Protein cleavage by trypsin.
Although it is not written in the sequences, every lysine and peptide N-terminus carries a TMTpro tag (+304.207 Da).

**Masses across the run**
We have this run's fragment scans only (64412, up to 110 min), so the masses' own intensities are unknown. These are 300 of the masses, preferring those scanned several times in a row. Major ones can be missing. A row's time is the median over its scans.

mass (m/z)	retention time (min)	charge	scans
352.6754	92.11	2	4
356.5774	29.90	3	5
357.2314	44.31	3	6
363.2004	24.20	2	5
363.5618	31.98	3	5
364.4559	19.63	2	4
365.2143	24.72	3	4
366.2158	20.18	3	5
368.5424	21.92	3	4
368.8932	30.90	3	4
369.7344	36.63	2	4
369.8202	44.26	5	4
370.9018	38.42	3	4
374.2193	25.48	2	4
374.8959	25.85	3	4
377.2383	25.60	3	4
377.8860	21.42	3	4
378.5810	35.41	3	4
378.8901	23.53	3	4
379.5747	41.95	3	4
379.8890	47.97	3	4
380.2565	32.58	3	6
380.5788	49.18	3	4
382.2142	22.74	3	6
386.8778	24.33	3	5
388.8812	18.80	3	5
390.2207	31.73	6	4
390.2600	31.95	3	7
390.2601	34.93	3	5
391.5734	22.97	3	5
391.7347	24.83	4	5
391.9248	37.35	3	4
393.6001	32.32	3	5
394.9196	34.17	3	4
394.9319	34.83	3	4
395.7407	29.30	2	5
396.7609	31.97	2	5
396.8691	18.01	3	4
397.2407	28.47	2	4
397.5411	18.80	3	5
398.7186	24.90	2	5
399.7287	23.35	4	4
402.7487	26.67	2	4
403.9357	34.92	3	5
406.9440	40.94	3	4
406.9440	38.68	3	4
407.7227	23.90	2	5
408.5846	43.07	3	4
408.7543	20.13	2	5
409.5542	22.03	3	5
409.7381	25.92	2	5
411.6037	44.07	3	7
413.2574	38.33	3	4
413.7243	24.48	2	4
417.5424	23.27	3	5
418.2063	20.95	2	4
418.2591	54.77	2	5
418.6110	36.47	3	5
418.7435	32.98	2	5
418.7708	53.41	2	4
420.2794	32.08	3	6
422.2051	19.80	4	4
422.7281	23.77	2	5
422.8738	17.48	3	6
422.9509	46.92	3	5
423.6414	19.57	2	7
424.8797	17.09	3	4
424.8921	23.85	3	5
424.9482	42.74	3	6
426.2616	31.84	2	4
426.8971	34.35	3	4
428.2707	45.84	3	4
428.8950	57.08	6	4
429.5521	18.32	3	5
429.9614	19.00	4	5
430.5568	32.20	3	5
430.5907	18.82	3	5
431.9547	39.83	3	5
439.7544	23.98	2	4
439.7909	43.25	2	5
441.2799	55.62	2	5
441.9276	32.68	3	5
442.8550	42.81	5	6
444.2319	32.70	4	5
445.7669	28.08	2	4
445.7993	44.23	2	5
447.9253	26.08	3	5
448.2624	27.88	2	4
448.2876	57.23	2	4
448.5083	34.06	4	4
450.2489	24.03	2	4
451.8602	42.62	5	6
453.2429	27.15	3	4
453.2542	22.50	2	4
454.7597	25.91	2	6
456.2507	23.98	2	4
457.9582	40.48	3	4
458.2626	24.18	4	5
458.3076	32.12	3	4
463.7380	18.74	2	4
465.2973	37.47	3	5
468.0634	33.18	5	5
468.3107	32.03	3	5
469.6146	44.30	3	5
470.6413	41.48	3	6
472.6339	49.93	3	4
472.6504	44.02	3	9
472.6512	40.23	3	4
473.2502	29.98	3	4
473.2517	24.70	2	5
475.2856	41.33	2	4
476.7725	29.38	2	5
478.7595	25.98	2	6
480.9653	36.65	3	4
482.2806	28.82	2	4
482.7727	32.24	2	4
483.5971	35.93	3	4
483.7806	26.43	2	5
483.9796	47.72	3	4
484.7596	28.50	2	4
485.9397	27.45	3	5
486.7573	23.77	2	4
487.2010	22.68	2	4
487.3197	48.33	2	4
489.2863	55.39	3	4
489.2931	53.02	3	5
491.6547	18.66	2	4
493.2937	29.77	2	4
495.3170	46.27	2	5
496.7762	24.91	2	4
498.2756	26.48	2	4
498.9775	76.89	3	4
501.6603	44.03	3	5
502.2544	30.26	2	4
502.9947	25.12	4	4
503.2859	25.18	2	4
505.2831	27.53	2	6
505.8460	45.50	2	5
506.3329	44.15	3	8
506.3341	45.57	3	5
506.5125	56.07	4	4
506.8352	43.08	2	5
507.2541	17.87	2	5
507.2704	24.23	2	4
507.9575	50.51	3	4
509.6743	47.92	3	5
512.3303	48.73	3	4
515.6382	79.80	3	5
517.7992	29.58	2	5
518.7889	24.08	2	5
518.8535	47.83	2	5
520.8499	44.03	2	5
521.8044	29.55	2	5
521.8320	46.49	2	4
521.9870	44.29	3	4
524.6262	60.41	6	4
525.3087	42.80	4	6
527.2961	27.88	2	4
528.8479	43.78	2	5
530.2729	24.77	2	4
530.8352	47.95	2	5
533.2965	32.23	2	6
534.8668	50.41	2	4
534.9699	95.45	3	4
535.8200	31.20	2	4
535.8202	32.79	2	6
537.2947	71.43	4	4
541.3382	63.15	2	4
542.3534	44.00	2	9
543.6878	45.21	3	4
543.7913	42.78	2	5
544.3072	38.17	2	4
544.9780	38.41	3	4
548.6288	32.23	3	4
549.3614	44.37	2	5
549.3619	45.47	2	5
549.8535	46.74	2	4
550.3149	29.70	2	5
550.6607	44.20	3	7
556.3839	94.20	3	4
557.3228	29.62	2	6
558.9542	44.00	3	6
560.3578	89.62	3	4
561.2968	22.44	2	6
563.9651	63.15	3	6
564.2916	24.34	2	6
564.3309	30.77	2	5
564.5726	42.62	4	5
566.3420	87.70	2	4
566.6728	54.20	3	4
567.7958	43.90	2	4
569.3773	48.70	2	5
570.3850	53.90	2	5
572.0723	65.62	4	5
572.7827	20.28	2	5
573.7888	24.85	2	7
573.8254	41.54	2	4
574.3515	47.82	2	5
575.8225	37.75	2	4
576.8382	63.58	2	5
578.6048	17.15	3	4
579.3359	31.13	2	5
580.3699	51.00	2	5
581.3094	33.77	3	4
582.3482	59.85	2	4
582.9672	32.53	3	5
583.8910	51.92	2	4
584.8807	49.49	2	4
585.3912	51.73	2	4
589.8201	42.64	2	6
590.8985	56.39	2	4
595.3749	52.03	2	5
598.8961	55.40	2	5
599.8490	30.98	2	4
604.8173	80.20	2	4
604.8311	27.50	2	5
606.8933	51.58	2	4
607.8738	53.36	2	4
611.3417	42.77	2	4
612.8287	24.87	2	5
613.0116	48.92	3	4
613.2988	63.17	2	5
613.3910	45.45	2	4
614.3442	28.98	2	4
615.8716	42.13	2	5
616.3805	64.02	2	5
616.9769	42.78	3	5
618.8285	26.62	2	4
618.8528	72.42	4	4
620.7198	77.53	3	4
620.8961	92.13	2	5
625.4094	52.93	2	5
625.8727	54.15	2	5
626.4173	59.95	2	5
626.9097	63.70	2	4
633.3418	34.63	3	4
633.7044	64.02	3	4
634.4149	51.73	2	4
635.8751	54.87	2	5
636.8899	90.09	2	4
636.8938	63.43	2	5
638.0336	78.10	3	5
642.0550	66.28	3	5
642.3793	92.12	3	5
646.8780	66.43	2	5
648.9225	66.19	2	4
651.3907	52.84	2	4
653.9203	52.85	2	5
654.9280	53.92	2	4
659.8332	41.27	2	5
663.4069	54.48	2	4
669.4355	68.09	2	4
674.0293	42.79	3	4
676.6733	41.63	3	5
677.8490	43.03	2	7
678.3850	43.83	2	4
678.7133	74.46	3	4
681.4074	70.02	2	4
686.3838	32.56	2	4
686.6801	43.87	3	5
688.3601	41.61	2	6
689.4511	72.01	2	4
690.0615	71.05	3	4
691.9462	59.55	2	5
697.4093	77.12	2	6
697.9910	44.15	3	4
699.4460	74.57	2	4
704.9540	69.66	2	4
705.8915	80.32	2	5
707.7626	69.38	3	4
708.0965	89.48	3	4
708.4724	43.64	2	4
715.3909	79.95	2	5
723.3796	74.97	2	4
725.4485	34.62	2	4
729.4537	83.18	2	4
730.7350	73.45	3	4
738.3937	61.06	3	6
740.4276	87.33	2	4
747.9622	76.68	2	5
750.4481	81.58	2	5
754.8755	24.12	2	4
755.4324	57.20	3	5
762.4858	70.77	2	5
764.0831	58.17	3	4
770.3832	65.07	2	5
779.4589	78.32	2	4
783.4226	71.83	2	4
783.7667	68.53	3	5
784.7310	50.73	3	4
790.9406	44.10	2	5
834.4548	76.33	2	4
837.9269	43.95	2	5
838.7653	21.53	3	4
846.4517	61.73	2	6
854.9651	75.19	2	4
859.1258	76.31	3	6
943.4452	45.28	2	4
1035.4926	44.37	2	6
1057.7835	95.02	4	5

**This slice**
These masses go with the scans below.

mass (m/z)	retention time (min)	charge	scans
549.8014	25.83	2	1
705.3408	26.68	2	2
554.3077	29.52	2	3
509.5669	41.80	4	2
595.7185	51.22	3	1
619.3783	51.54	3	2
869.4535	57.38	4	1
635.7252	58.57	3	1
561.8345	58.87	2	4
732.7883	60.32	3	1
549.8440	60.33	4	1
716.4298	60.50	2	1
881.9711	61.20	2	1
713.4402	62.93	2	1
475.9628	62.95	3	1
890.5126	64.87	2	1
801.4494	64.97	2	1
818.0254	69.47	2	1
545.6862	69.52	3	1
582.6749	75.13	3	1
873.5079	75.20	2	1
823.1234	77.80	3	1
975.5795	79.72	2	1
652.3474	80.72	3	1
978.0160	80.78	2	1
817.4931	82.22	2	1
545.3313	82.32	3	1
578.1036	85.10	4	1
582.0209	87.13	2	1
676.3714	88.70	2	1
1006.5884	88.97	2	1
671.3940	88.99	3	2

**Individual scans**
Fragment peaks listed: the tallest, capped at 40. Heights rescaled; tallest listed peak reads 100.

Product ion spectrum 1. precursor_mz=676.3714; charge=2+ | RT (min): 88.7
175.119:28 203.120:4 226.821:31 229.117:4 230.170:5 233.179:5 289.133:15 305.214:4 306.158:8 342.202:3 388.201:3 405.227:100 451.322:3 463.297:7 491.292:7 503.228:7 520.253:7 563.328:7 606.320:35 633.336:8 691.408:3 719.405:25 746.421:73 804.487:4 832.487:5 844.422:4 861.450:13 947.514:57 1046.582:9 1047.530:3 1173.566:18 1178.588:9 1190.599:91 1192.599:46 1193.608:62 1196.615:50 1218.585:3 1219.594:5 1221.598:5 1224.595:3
Call: WDLLDVMR [99%]
Assignments: {"y1": 175.12, "int(DL)": 229.12, "y2-NH3": 289.13, "tag ion": 305.21, "y2": 306.16, "int(DLL)": 342.20, "y3-NH3": 388.20, "y3": 405.23, "a1": 463.30, "b1": 491.29, "y4-NH3": 503.23, "y4": 520.25, "b2": 606.32, "y5": 633.34, "a3": 691.41, "b3": 719.41, "y6": 746.42, "a4": 804.49, "b4": 832.49, "y7-NH3": 844.42, "y7": 861.45, "b5": 947.51, "b6": 1046.58}

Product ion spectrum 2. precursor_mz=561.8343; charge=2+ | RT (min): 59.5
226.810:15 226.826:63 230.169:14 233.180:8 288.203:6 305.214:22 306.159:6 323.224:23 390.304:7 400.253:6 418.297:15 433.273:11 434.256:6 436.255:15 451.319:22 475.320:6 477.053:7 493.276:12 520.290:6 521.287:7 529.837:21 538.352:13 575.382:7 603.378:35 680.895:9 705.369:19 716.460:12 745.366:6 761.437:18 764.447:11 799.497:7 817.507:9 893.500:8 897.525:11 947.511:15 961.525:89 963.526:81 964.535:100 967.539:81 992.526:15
Call: IGQLTMR [99%]
Assignments: {"tag ion": 305.21, "y2": 306.16, "a1": 390.30, "b1": 418.30, "b2": 475.32, "y4": 520.29, "a3": 575.38, "b3": 603.38, "y6": 705.37, "b4": 716.46, "b5-H2O": 799.50, "b5": 817.51}

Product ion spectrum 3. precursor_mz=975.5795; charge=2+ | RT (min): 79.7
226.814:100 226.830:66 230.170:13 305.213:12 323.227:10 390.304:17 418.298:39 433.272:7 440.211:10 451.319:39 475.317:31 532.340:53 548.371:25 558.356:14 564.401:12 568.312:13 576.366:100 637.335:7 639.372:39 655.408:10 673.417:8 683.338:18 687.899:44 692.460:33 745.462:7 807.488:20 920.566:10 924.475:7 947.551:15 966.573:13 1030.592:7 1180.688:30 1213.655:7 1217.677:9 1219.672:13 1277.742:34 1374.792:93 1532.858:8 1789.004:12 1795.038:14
Call: LGTPPPYLDQLK [99%]
Assignments: {"tag ion": 305.21, "a1": 390.30, "b1": 418.30, "y1": 451.32, "b2": 475.32, "a3": 548.37, "b3-H2O": 558.36, "y2": 564.40, "int(PPPYL)": 568.31, "b3": 576.37, "y8^2": 639.37, "b4-H2O": 655.41, "b4": 673.42, "int(PPPYLD)": 683.34, "y9^2": 687.90, "y3": 692.46, "y4": 807.49, "y5": 920.57, "prec-H2O^2": 966.57, "b7": 1030.59, "y7": 1180.69, "y8": 1277.74, "y9": 1374.79, "y11": 1532.86}

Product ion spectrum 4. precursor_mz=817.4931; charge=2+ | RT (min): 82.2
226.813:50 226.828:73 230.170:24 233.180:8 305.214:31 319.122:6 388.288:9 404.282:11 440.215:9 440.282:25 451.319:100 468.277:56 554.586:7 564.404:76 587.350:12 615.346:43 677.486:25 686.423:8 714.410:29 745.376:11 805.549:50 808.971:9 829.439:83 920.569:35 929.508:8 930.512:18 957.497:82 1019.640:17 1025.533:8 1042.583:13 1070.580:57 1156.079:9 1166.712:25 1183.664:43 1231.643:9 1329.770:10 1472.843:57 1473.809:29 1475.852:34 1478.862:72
Call: YFVDQIIK [99%]
Assignments: {"tag ion": 305.21, "a1": 440.28, "y1": 451.32, "b1": 468.28, "y2": 564.40, "a2": 587.35, "b2": 615.35, "y3": 677.49, "a3": 686.42, "b3": 714.41, "y4": 805.55, "b4": 829.44, "y5": 920.57, "a5": 929.51, "b5": 957.50, "y6": 1019.64, "a6": 1042.58, "b6": 1070.58, "y7": 1166.71, "b7": 1183.66}

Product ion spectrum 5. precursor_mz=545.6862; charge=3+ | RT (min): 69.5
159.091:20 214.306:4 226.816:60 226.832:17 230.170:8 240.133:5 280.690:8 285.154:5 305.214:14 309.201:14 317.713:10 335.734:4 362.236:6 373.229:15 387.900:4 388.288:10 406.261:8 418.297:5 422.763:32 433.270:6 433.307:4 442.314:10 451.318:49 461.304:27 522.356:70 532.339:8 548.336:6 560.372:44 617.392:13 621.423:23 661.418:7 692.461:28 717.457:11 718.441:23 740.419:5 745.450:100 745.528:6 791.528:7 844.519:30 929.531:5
Call: GVVGQVVAVAK [99%]
Assignments: {"int(VGQ)": 285.15, "tag ion": 305.21, "b1": 362.24, "a2": 433.31, "y1": 451.32, "b2": 461.30, "y2": 522.36, "b3": 560.37, "b4": 617.39, "y3": 621.42, "y4": 692.46, "a5": 717.46, "b5": 745.45, "y5": 791.53, "b6": 844.52}

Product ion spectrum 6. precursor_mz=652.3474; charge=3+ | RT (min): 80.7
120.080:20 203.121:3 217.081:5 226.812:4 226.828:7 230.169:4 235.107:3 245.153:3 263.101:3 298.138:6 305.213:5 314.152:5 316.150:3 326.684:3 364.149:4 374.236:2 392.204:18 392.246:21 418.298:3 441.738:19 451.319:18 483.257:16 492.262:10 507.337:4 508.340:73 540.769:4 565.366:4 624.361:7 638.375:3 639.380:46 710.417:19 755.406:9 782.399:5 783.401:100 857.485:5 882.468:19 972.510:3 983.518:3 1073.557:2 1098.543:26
Call: SPYMVTDFAMGK [99%]
Assignments: {"immonium F": 120.08, "int(TD)": 217.08, "int(DF-CO)": 235.11, "int(DF)": 263.10, "int(VTD-H2O)": 298.14, "tag ion": 305.21, "int(VTD)": 316.15, "int(TDF)": 364.15, "b1": 392.25, "y1": 451.32, "y2": 508.34, "a3": 624.36, "y3": 639.38, "y4": 710.42, "a4": 755.41, "y11^2": 782.40, "b4": 783.40, "y5": 857.49, "b5": 882.47, "y6": 972.51, "b6": 983.52, "y7": 1073.56, "b7": 1098.54}

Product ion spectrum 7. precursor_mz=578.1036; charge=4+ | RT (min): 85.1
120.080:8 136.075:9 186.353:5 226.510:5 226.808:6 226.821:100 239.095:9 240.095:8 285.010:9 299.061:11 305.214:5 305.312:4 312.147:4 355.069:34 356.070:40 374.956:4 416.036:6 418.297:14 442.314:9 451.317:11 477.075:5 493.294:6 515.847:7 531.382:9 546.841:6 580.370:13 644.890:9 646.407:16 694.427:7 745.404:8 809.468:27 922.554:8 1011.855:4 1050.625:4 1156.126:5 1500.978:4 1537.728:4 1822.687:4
Call: LIN(deam)YLVEEFKK [99%]
Assignments: {"immonium F": 120.08, "immonium Y": 136.08, "tag ion": 305.21, "b1": 418.30, "y2^2": 442.31, "y1": 451.32, "y3^2": 515.85, "b2": 531.38, "y4^2": 580.37, "y5^2": 644.89, "b3": 646.41, "y6^2": 694.43, "b4": 809.47, "b5": 922.55}

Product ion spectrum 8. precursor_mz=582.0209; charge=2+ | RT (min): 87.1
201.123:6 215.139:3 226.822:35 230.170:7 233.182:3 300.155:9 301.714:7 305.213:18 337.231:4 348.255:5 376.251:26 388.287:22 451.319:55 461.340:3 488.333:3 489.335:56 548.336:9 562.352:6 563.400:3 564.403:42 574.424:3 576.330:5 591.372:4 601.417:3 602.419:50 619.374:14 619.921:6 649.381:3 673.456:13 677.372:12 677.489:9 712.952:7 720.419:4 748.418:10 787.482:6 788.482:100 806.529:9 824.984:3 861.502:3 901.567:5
Call: unidentified
Part of the spectrum fits: ALLADIADKELLK [z=4] - y1 451.32, b2 489.34, y2 564.40, b3 602.42, b4 673.46, y3 677.49, b5 788.48, y4 806.53, b6 901.57

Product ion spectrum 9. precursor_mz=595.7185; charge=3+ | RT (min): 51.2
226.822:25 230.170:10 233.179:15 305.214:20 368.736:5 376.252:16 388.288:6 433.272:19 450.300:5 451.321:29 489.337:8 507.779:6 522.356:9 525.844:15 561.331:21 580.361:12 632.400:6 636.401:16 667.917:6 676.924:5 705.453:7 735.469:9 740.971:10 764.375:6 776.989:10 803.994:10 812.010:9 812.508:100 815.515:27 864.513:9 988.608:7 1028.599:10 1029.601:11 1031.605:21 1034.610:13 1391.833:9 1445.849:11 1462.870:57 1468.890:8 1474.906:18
Call: ALKEVNAK [99%]
Assignments: {"tag ion": 305.21, "b1": 376.25, "y1": 451.32, "b2": 489.34, "y2": 522.36, "b4^2": 525.84, "b6^2": 632.40, "y3": 636.40, "b7^2": 667.92, "y7^2": 705.45, "y4": 735.47, "y5": 864.51}

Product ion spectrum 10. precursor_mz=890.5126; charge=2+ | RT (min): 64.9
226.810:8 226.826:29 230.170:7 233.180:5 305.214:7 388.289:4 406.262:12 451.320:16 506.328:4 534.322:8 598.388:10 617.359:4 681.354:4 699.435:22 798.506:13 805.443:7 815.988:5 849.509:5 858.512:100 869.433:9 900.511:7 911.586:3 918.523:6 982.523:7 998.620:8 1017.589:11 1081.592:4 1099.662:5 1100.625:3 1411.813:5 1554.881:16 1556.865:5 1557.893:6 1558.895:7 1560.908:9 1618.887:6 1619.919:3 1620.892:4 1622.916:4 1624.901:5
Call: TQM(ox)TSIVTFK [99%]
Assignments: {"tag ion": 305.21, "b1": 406.26, "y1": 451.32, "a2": 506.33, "b2": 534.32, "y2": 598.39, "b3-CH4SO": 617.36, "b3": 681.35, "y3": 699.44, "y4": 798.51, "prec-CH4SO^2": 858.51, "b5": 869.43, "y5": 911.59, "b6-CH4SO": 918.52, "b6": 982.52, "y6": 998.62, "b7-CH4SO": 1017.59, "b7": 1081.59, "y7": 1099.66}

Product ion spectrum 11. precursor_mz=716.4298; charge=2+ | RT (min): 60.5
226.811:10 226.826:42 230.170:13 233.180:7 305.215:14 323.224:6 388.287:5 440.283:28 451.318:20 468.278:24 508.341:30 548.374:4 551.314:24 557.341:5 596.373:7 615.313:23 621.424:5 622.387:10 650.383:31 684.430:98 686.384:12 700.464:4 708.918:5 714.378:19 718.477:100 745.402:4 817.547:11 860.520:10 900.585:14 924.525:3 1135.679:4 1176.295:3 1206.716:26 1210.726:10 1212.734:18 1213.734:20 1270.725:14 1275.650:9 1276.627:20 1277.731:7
Call: YM(ox)VPIGK [99%]
Assignments: {"tag ion": 305.22, "a1": 440.28, "y1": 451.32, "b1": 468.28, "y2": 508.34, "b2-CH4SO": 551.31, "b2": 615.31, "y3": 621.42, "b3-CH4SO": 650.38, "prec-CH4SO^2": 684.43, "a3": 686.38, "y4-H2O": 700.46, "b3": 714.38, "y4": 718.48, "y5": 817.55, "b5-CH4SO": 860.52, "y6-CH4SO": 900.59, "b5": 924.53}

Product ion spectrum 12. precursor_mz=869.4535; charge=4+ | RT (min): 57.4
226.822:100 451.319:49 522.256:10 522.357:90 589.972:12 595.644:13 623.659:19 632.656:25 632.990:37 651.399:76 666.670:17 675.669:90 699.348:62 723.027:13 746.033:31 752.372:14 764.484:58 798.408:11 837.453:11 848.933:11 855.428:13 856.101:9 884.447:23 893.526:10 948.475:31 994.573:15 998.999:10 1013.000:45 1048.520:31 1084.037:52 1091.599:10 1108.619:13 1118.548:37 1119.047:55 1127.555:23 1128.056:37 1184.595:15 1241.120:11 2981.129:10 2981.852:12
Call: TQGEGHEVRPAETAQEAASINTELEAK [99%]
Assignments: {"y1": 451.32, "b7^2": 522.26, "y2": 522.36, "b14^3": 589.97, "b15^3": 632.66, "b15^3 M+1": 632.99, "y3": 651.40, "b16^3": 675.67, "b17^3": 699.35, "b18^3": 723.03, "y4": 764.48, "b12^2": 798.41, "b13^2": 848.93, "b14^2": 884.45, "y5": 893.53, "b15^2": 948.48, "y6": 994.57, "b16^2": 1013.00, "b17^2": 1048.52, "b18^2": 1084.04, "y7-NH3": 1091.60, "y7": 1108.62, "b19-H2O^2": 1118.55, "b19-NH3^2": 1119.05, "b19^2": 1127.56, "b19^2 M+1": 1128.06, "b21^2": 1241.12}

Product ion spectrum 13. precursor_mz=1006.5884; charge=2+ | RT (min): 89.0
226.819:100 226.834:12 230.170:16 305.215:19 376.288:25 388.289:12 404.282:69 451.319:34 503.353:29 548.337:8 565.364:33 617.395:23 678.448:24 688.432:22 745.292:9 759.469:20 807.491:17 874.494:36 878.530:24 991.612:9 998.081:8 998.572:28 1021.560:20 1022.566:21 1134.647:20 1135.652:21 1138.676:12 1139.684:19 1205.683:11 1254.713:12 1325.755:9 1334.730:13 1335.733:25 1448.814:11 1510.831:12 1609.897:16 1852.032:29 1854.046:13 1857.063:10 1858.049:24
Call: VVNAADFLAELNK [99%]
Assignments: {"tag ion": 305.22, "a1": 376.29, "b1": 404.28, "y1": 451.32, "b2": 503.35, "y2-NH3": 548.34, "y2": 565.36, "b3": 617.40, "y3": 678.45, "b4": 688.43, "b5": 759.47, "y4": 807.49, "b6": 874.49, "y5": 878.53, "y6": 991.61, "prec-NH3^2": 998.08, "b7": 1021.56, "b7 M+1": 1022.57, "b8": 1134.65, "b8 M+1": 1135.65, "y7": 1138.68, "b9": 1205.68, "b10": 1334.73}

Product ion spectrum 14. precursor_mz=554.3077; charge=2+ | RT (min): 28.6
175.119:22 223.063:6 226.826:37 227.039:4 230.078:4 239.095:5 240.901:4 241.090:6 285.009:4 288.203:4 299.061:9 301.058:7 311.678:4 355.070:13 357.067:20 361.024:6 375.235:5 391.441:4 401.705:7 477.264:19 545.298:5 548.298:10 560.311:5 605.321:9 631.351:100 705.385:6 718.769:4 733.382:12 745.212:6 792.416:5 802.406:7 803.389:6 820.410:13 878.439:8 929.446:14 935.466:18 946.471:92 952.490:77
Call: GDAGQSIR [99%]
Assignments: {"y1": 175.12, "y2": 288.20, "y3": 375.24, "b2": 477.26, "prec-H2O^2": 545.30, "b3": 548.30, "y5": 560.31, "b4": 605.32, "y6": 631.35, "a5": 705.39, "b5": 733.38, "a6": 792.42, "b6-H2O": 802.41, "b6-NH3": 803.39, "b6": 820.41}

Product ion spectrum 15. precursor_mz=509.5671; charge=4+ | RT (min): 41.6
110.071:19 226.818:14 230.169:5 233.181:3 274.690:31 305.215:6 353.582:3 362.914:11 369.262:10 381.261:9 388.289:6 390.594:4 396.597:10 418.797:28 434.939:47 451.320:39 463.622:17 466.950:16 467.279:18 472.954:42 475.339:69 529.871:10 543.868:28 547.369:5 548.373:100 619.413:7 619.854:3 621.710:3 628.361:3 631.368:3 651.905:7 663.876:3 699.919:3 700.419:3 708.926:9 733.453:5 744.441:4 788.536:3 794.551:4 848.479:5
Call: KVIHTDNAPK [99%]
Assignments: {"immonium H": 110.07, "y2^2": 274.69, "tag ion": 305.22, "b4^3": 362.91, "b1^2": 369.26, "b5^3": 396.60, "b2^2": 418.80, "b6^3": 434.94, "y1": 451.32, "b7^3": 472.95, "b3^2": 475.34, "b4^2": 543.87, "y2": 548.37, "y3": 619.41, "b6^2": 651.91, "b7-H2O^2": 699.92, "b7-NH3^2": 700.42, "b7^2": 708.93, "y4": 733.45, "b8^2": 744.44, "y5": 848.48}

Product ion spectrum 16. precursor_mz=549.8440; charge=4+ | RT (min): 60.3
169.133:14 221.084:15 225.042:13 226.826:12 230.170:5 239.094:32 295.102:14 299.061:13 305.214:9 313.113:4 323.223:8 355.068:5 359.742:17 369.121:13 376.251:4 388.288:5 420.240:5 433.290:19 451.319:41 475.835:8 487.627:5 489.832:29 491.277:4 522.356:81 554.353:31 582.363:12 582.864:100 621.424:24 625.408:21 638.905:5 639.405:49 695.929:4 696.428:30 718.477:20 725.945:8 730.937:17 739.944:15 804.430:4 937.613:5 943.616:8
Call: AKGLEGINSPVAK [99%]
Assignments: {"tag ion": 305.21, "y4^2": 359.74, "b1": 376.25, "b3^2": 433.29, "y1": 451.32, "b4^2": 489.83, "y2": 522.36, "b5^2": 554.35, "b6^2": 582.86, "y3": 621.42, "b7^2": 639.41, "b8^2": 696.43, "y4": 718.48, "b9-H2O^2": 730.94, "b9^2": 739.94}

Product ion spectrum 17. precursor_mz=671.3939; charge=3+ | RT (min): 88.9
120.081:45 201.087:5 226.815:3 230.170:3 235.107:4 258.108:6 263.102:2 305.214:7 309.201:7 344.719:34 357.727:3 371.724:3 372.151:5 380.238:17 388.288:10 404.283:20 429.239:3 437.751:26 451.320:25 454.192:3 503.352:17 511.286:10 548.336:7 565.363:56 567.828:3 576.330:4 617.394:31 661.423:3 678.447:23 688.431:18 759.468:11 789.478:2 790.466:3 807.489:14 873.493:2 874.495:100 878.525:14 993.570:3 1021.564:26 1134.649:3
Same neutral mass as scan 13, at another charge and at about the same time. The peaks in common include that scan's b6, b7, b8, y1, y2, y3, y4 and y5.
Call: VVNAADFLAELNK [99%]
Assignments: {"immonium F": 120.08, "int(AE)": 201.09, "int(DF-CO)": 235.11, "int(AAD)": 258.11, "int(DF)": 263.10, "tag ion": 305.21, "int(NAAD)": 372.15, "b1": 404.28, "y1": 451.32, "b2": 503.35, "y2-NH3": 548.34, "y2": 565.36, "b3": 617.39, "y3-NH3": 661.42, "y3": 678.45, "b4": 688.43, "b5": 759.47, "y4-H2O": 789.48, "y4-NH3": 790.47, "y4": 807.49, "b6": 874.50, "y5": 878.53, "a7": 993.57, "b7": 1021.56, "b8": 1134.65}

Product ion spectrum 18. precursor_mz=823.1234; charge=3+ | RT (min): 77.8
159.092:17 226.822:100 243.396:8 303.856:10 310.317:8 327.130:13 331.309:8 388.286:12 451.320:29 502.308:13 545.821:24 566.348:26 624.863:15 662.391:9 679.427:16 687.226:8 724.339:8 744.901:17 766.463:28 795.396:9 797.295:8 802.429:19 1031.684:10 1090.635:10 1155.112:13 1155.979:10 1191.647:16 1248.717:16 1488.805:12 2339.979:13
Call: RFAPLNSWPDNVSLDK [99%]
Assignments: {"immonium W": 159.09, "int(PDN)": 327.13, "y1": 451.32, "b6^2": 502.31, "b7^2": 545.82, "y2": 566.35, "b3-NH3": 662.39, "b3": 679.43, "b10^2": 744.90, "y4": 766.46, "b7": 1090.64, "y8": 1191.65, "b10": 1488.81}

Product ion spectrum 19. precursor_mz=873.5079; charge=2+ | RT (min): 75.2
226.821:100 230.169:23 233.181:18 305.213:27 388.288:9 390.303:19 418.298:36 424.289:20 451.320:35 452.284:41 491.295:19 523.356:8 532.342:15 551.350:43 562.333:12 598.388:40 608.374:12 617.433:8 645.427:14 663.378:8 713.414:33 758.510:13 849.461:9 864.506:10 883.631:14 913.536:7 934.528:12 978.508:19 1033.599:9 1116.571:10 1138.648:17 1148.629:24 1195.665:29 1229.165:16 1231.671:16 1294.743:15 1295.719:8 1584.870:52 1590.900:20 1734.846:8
Call: FVGPQTVDFK [99%]
Assignments: {"tag ion": 305.21, "a1": 424.29, "y1": 451.32, "b1": 452.28, "a2": 523.36, "b2": 551.35, "y2": 598.39, "b3": 608.37, "y3": 713.41, "prec-H2O^2": 864.51, "y5": 913.54, "b6": 934.53, "b7": 1033.60, "y7": 1138.65, "b8": 1148.63, "y8": 1195.67, "y9": 1294.74}

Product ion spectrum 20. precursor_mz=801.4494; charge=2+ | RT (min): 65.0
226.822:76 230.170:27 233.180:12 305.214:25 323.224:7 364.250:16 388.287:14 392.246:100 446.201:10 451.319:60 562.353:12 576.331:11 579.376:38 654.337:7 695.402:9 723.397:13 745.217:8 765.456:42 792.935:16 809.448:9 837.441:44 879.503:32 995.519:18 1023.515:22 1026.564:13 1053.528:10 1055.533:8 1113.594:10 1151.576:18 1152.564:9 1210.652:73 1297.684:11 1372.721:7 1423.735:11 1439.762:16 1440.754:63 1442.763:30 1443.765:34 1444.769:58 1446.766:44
Call: SPSFNWQK [99%]
Assignments: {"tag ion": 305.21, "a1": 364.25, "b1": 392.25, "int(PSFN)": 446.20, "y1": 451.32, "y2-NH3": 562.35, "b3": 576.33, "y2": 579.38, "a4": 695.40, "b4": 723.40, "y3": 765.46, "prec-NH3^2": 792.94, "a5": 809.45, "b5": 837.44, "y4": 879.50, "a6": 995.52, "b6": 1023.52, "y5": 1026.56, "y6": 1113.59, "b7": 1151.58, "y7": 1210.65}

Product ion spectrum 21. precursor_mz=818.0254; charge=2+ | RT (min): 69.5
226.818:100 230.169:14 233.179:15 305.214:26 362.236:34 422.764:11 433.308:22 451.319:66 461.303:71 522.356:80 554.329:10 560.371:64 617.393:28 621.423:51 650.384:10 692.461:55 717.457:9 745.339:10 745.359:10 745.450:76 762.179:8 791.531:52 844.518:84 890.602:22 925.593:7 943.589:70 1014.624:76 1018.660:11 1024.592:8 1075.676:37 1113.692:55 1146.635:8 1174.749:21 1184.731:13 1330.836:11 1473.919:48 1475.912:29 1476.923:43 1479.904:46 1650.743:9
The same neutral mass as scan 5, at another charge and at about the same time. Shared peaks include that scan's b4, b5, b6, y1, y2, y3, y4 and y5.
Call: GVVGQVVAVAK [99%]
Assignments: {"tag ion": 305.21, "b1": 362.24, "a2": 433.31, "y1": 451.32, "b2": 461.30, "y2": 522.36, "b3": 560.37, "b4": 617.39, "y3": 621.42, "y4": 692.46, "a5": 717.46, "b5": 745.45, "y5": 791.53, "b6": 844.52, "y6": 890.60, "b7": 943.59, "b8": 1014.62, "y7": 1018.66, "y8": 1075.68, "b9": 1113.69, "y9": 1174.75, "b10": 1184.73}

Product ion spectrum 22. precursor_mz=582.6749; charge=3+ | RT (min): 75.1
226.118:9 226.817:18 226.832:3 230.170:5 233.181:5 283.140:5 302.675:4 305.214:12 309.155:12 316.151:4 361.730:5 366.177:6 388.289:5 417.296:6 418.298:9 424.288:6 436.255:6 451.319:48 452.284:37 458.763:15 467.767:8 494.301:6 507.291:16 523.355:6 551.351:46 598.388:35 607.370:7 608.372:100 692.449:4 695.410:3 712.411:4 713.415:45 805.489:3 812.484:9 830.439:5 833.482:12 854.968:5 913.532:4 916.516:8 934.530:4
Same neutral mass as scan 19, at another charge and at about the same time. Recurring here: that scan's b1, b2, b3, b6, y1, y2, y3 and y5.
Call: FVGPQTVDFK [99%]
Assignments: {"int(PQ)": 226.12, "int(GPQ)": 283.14, "tag ion": 305.21, "int(TVD)": 316.15, "a1": 424.29, "y1": 451.32, "b1": 452.28, "a2": 523.36, "b2": 551.35, "y2": 598.39, "b3": 608.37, "y3-H2O": 695.41, "y3": 713.42, "a5": 805.49, "y4": 812.48, "b5": 833.48, "y5": 913.53, "b6-H2O": 916.52, "b6": 934.53}

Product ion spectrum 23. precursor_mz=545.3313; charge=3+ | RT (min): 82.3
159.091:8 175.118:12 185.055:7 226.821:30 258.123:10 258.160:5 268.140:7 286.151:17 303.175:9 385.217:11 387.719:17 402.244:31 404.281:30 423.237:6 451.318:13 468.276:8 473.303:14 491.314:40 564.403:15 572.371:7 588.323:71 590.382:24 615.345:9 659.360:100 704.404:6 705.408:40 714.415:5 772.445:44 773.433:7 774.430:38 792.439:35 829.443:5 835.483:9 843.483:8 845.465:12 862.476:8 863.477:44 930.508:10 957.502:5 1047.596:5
The same neutral mass as scan 4, in a different charge state and at about the same time. Recurring here: scan 4's b1, b2, b3, b4, b5, y1 and y2.
Call: YFVDQIIK [90%]
Assignments: {"y1": 451.32, "b1": 468.28, "y2": 564.40, "b2": 615.35, "b3": 714.42, "b4": 829.44, "b5": 957.50}

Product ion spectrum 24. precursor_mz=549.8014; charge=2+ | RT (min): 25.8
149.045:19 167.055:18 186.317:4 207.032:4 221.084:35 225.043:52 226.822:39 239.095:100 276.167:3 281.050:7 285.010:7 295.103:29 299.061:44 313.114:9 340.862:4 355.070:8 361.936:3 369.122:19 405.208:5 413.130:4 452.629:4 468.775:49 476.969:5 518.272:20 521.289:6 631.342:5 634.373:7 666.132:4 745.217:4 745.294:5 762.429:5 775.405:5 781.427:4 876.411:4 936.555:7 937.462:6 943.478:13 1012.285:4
Call: no peptide assigned

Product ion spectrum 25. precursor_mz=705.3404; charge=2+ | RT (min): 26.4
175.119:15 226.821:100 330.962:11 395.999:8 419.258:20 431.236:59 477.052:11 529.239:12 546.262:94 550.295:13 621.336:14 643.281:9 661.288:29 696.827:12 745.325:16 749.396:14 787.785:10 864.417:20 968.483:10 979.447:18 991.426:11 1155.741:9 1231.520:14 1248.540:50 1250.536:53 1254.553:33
Call: NMAQN(deam)DQQR [99%]
Assignments: {"y1": 175.12, "b1": 419.26, "y3": 431.24, "y4-NH3": 529.24, "y4": 546.26, "b2": 550.30, "b3": 621.34, "y5-H2O": 643.28, "y5": 661.29, "prec-NH3^2": 696.83, "b4": 749.40, "b5": 864.42, "b6": 979.45, "y8": 991.43}

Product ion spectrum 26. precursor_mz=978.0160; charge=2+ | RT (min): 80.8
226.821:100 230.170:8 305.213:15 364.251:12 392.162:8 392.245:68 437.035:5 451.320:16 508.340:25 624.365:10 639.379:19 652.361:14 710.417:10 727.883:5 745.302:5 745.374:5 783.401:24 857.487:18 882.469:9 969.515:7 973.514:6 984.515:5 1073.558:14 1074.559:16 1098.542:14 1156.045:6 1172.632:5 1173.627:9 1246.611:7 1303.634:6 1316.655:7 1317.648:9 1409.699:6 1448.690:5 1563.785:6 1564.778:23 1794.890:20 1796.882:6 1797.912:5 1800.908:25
Same neutral mass as scan 6, at another charge and at about the same time. The peaks in common include that scan's b5, b7, y1, y2, y3, y4, y5 and y7.
Call: SPYMVTDFAMGK [99%]
Assignments: {"tag ion": 305.21, "a1": 364.25, "int(PYM)": 392.16, "b1": 392.25, "y1": 451.32, "y2": 508.34, "a3": 624.37, "y3": 639.38, "b3": 652.36, "y4": 710.42, "b4": 783.40, "y5": 857.49, "b5": 882.47, "y7": 1073.56, "y7 M+1": 1074.56, "b7": 1098.54, "y8": 1172.63, "b9": 1316.66, "b9 M+1": 1317.65, "y11": 1563.79}

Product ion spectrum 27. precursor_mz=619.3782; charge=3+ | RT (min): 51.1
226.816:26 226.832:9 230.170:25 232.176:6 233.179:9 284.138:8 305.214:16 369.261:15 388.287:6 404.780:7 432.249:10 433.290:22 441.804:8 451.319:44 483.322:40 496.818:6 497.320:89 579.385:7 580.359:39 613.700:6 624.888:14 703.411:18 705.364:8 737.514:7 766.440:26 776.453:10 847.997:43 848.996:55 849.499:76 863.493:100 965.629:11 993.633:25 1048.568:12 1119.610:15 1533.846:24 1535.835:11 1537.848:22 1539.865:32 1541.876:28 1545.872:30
Call: KAGQPWEK [99%]
Assignments: {"int(PW)": 284.14, "tag ion": 305.21, "b1^2": 369.26, "b2^2": 404.78, "y4^2": 432.25, "b3^2": 433.29, "y1": 451.32, "b4^2": 497.32, "y2": 580.36, "prec-NH3^3": 613.70, "b7^2": 703.41, "b1": 737.51, "y3": 766.44, "y4": 863.49, "b4": 993.63, "y6": 1048.57, "y7": 1119.61}

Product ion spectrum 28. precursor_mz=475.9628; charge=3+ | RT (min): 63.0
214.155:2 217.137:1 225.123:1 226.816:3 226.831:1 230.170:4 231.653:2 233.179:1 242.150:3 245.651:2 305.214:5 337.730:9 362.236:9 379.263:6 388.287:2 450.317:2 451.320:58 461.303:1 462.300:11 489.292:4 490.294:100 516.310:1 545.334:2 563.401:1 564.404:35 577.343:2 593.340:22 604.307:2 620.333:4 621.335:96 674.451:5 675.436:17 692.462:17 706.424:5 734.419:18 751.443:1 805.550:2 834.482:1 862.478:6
Call: GQMIQLK [99%]
Assignments: {"int(IQ-CO)": 214.16, "int(IQ)": 242.15, "tag ion": 305.21, "b1": 362.24, "y1": 451.32, "a2": 462.30, "b2": 490.29, "y2": 564.40, "a3": 593.34, "b3-NH3": 604.31, "b3": 621.34, "y3-H2O": 674.45, "y3-NH3": 675.44, "y3": 692.46, "a4": 706.42, "b4": 734.42, "y4": 805.55, "a5": 834.48, "b5": 862.48}

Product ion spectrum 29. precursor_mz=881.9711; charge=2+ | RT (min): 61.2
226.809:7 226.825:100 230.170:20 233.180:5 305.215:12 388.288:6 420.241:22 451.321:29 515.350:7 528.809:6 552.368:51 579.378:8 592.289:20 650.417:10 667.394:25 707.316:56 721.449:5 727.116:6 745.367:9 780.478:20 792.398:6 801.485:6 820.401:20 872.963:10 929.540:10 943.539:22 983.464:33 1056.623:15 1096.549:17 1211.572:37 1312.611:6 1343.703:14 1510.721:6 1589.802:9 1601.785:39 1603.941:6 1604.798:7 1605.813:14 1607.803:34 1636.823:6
Call: DGDDIYLDTK [99%]
Assignments: {"tag ion": 305.22, "b1": 420.24, "y1": 451.32, "y2": 552.37, "b3": 592.29, "y3": 667.39, "b4": 707.32, "y4": 780.48, "b5": 820.40, "prec-H2O^2": 872.96, "y5": 943.54, "b6": 983.46, "y6": 1056.62, "b7": 1096.55, "b8": 1211.57, "b9": 1312.61, "y9": 1343.70}

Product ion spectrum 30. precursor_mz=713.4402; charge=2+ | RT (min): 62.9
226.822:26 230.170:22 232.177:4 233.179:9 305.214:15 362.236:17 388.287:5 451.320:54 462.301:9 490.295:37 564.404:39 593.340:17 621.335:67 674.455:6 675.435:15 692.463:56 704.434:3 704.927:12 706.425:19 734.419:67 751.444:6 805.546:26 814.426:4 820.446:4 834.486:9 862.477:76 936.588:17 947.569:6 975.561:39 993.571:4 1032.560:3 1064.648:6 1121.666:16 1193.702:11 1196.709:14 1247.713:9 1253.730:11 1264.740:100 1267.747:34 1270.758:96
Same neutral mass as scan 28, in a different charge state and at about the same time. Shared peaks include that scan's b2, b3, b4, b5, y1, y2, y3 and y4.
Call: GQMIQLK [99%]
Assignments: {"tag ion": 305.21, "b1": 362.24, "y1": 451.32, "a2": 462.30, "b2": 490.30, "y2": 564.40, "a3": 593.34, "b3": 621.34, "y3-H2O": 674.46, "y3-NH3": 675.44, "y3": 692.46, "prec-H2O^2": 704.43, "prec-NH3^2": 704.93, "a4": 706.43, "b4": 734.42, "y4": 805.55, "a5": 834.49, "b5": 862.48, "y5": 936.59, "a6": 947.57, "b6": 975.56, "y6": 1064.65}

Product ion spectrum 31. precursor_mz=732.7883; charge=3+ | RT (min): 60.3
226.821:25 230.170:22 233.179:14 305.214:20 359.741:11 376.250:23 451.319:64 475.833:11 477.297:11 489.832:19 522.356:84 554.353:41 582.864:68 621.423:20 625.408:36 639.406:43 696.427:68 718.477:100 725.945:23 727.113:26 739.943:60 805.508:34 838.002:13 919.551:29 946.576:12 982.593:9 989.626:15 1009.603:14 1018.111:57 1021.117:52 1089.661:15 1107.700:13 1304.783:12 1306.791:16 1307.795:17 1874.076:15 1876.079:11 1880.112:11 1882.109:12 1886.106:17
Same neutral mass as scan 16, in a different charge state and at about the same time. Recurring here: that scan's b7^2, b8^2, b9^2, y1, y2, y3, y4 and y4^2.
Call: AKGLEGINSPVAK [99%]
Assignments: {"tag ion": 305.21, "y4^2": 359.74, "b1": 376.25, "y1": 451.32, "b4^2": 489.83, "y2": 522.36, "b5^2": 554.35, "b6^2": 582.86, "y3": 621.42, "b7^2": 639.41, "b8^2": 696.43, "y4": 718.48, "prec-NH3^3": 727.11, "b9^2": 739.94, "y5": 805.51, "b11^2": 838.00, "y6": 919.55, "y8": 1089.66, "b5": 1107.70}

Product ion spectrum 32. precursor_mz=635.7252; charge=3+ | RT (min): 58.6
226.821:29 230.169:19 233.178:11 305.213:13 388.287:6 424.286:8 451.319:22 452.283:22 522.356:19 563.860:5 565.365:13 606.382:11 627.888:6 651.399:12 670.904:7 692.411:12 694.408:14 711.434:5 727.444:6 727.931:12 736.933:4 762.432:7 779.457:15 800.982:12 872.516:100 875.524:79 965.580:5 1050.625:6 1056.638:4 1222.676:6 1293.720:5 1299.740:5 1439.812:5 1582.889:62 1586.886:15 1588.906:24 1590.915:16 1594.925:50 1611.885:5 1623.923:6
Call: FLEKQEAK [99%]
Assignments: {"tag ion": 305.21, "a1": 424.29, "y1": 451.32, "b1": 452.28, "y2": 522.36, "b4^2": 563.86, "b2": 565.37, "y5^2": 606.38, "b5^2": 627.89, "y3": 651.40, "y6^2": 670.90, "b6^2": 692.41, "b3": 694.41, "y7^2": 727.44, "b7^2": 727.93, "y4-NH3": 762.43, "y4": 779.46}

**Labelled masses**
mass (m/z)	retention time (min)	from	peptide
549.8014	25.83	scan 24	not assigned
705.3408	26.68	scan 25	NMAQN(deam)DQQR
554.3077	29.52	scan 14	GDAGQSIR
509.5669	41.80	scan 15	KVIHTDNAPK
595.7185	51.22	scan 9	ALKEVNAK
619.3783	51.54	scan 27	KAGQPWEK
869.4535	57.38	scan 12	TQGEGHEVRPAETAQEAASINTELEAK
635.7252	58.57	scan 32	FLEKQEAK
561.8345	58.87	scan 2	IGQLTMR
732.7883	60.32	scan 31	AKGLEGINSPVAK
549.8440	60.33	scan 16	AKGLEGINSPVAK
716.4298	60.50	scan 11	YM(ox)VPIGK
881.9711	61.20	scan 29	DGDDIYLDTK
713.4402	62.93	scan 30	GQMIQLK
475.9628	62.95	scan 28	GQMIQLK
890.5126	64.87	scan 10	TQM(ox)TSIVTFK
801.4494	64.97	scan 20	SPSFNWQK
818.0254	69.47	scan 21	GVVGQVVAVAK
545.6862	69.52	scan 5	GVVGQVVAVAK
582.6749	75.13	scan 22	FVGPQTVDFK
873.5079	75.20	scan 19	FVGPQTVDFK
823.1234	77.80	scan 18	RFAPLNSWPDNVSLDK
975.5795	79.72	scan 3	LGTPPPYLDQLK
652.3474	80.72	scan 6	SPYMVTDFAMGK
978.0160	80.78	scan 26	SPYMVTDFAMGK
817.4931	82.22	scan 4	YFVDQIIK
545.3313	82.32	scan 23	YFVDQIIK
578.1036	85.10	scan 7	LIN(deam)YLVEEFKK
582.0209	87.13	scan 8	not assigned
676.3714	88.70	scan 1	WDLLDVMR
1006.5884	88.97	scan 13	VVNAADFLAELNK
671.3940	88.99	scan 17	VVNAADFLAELNK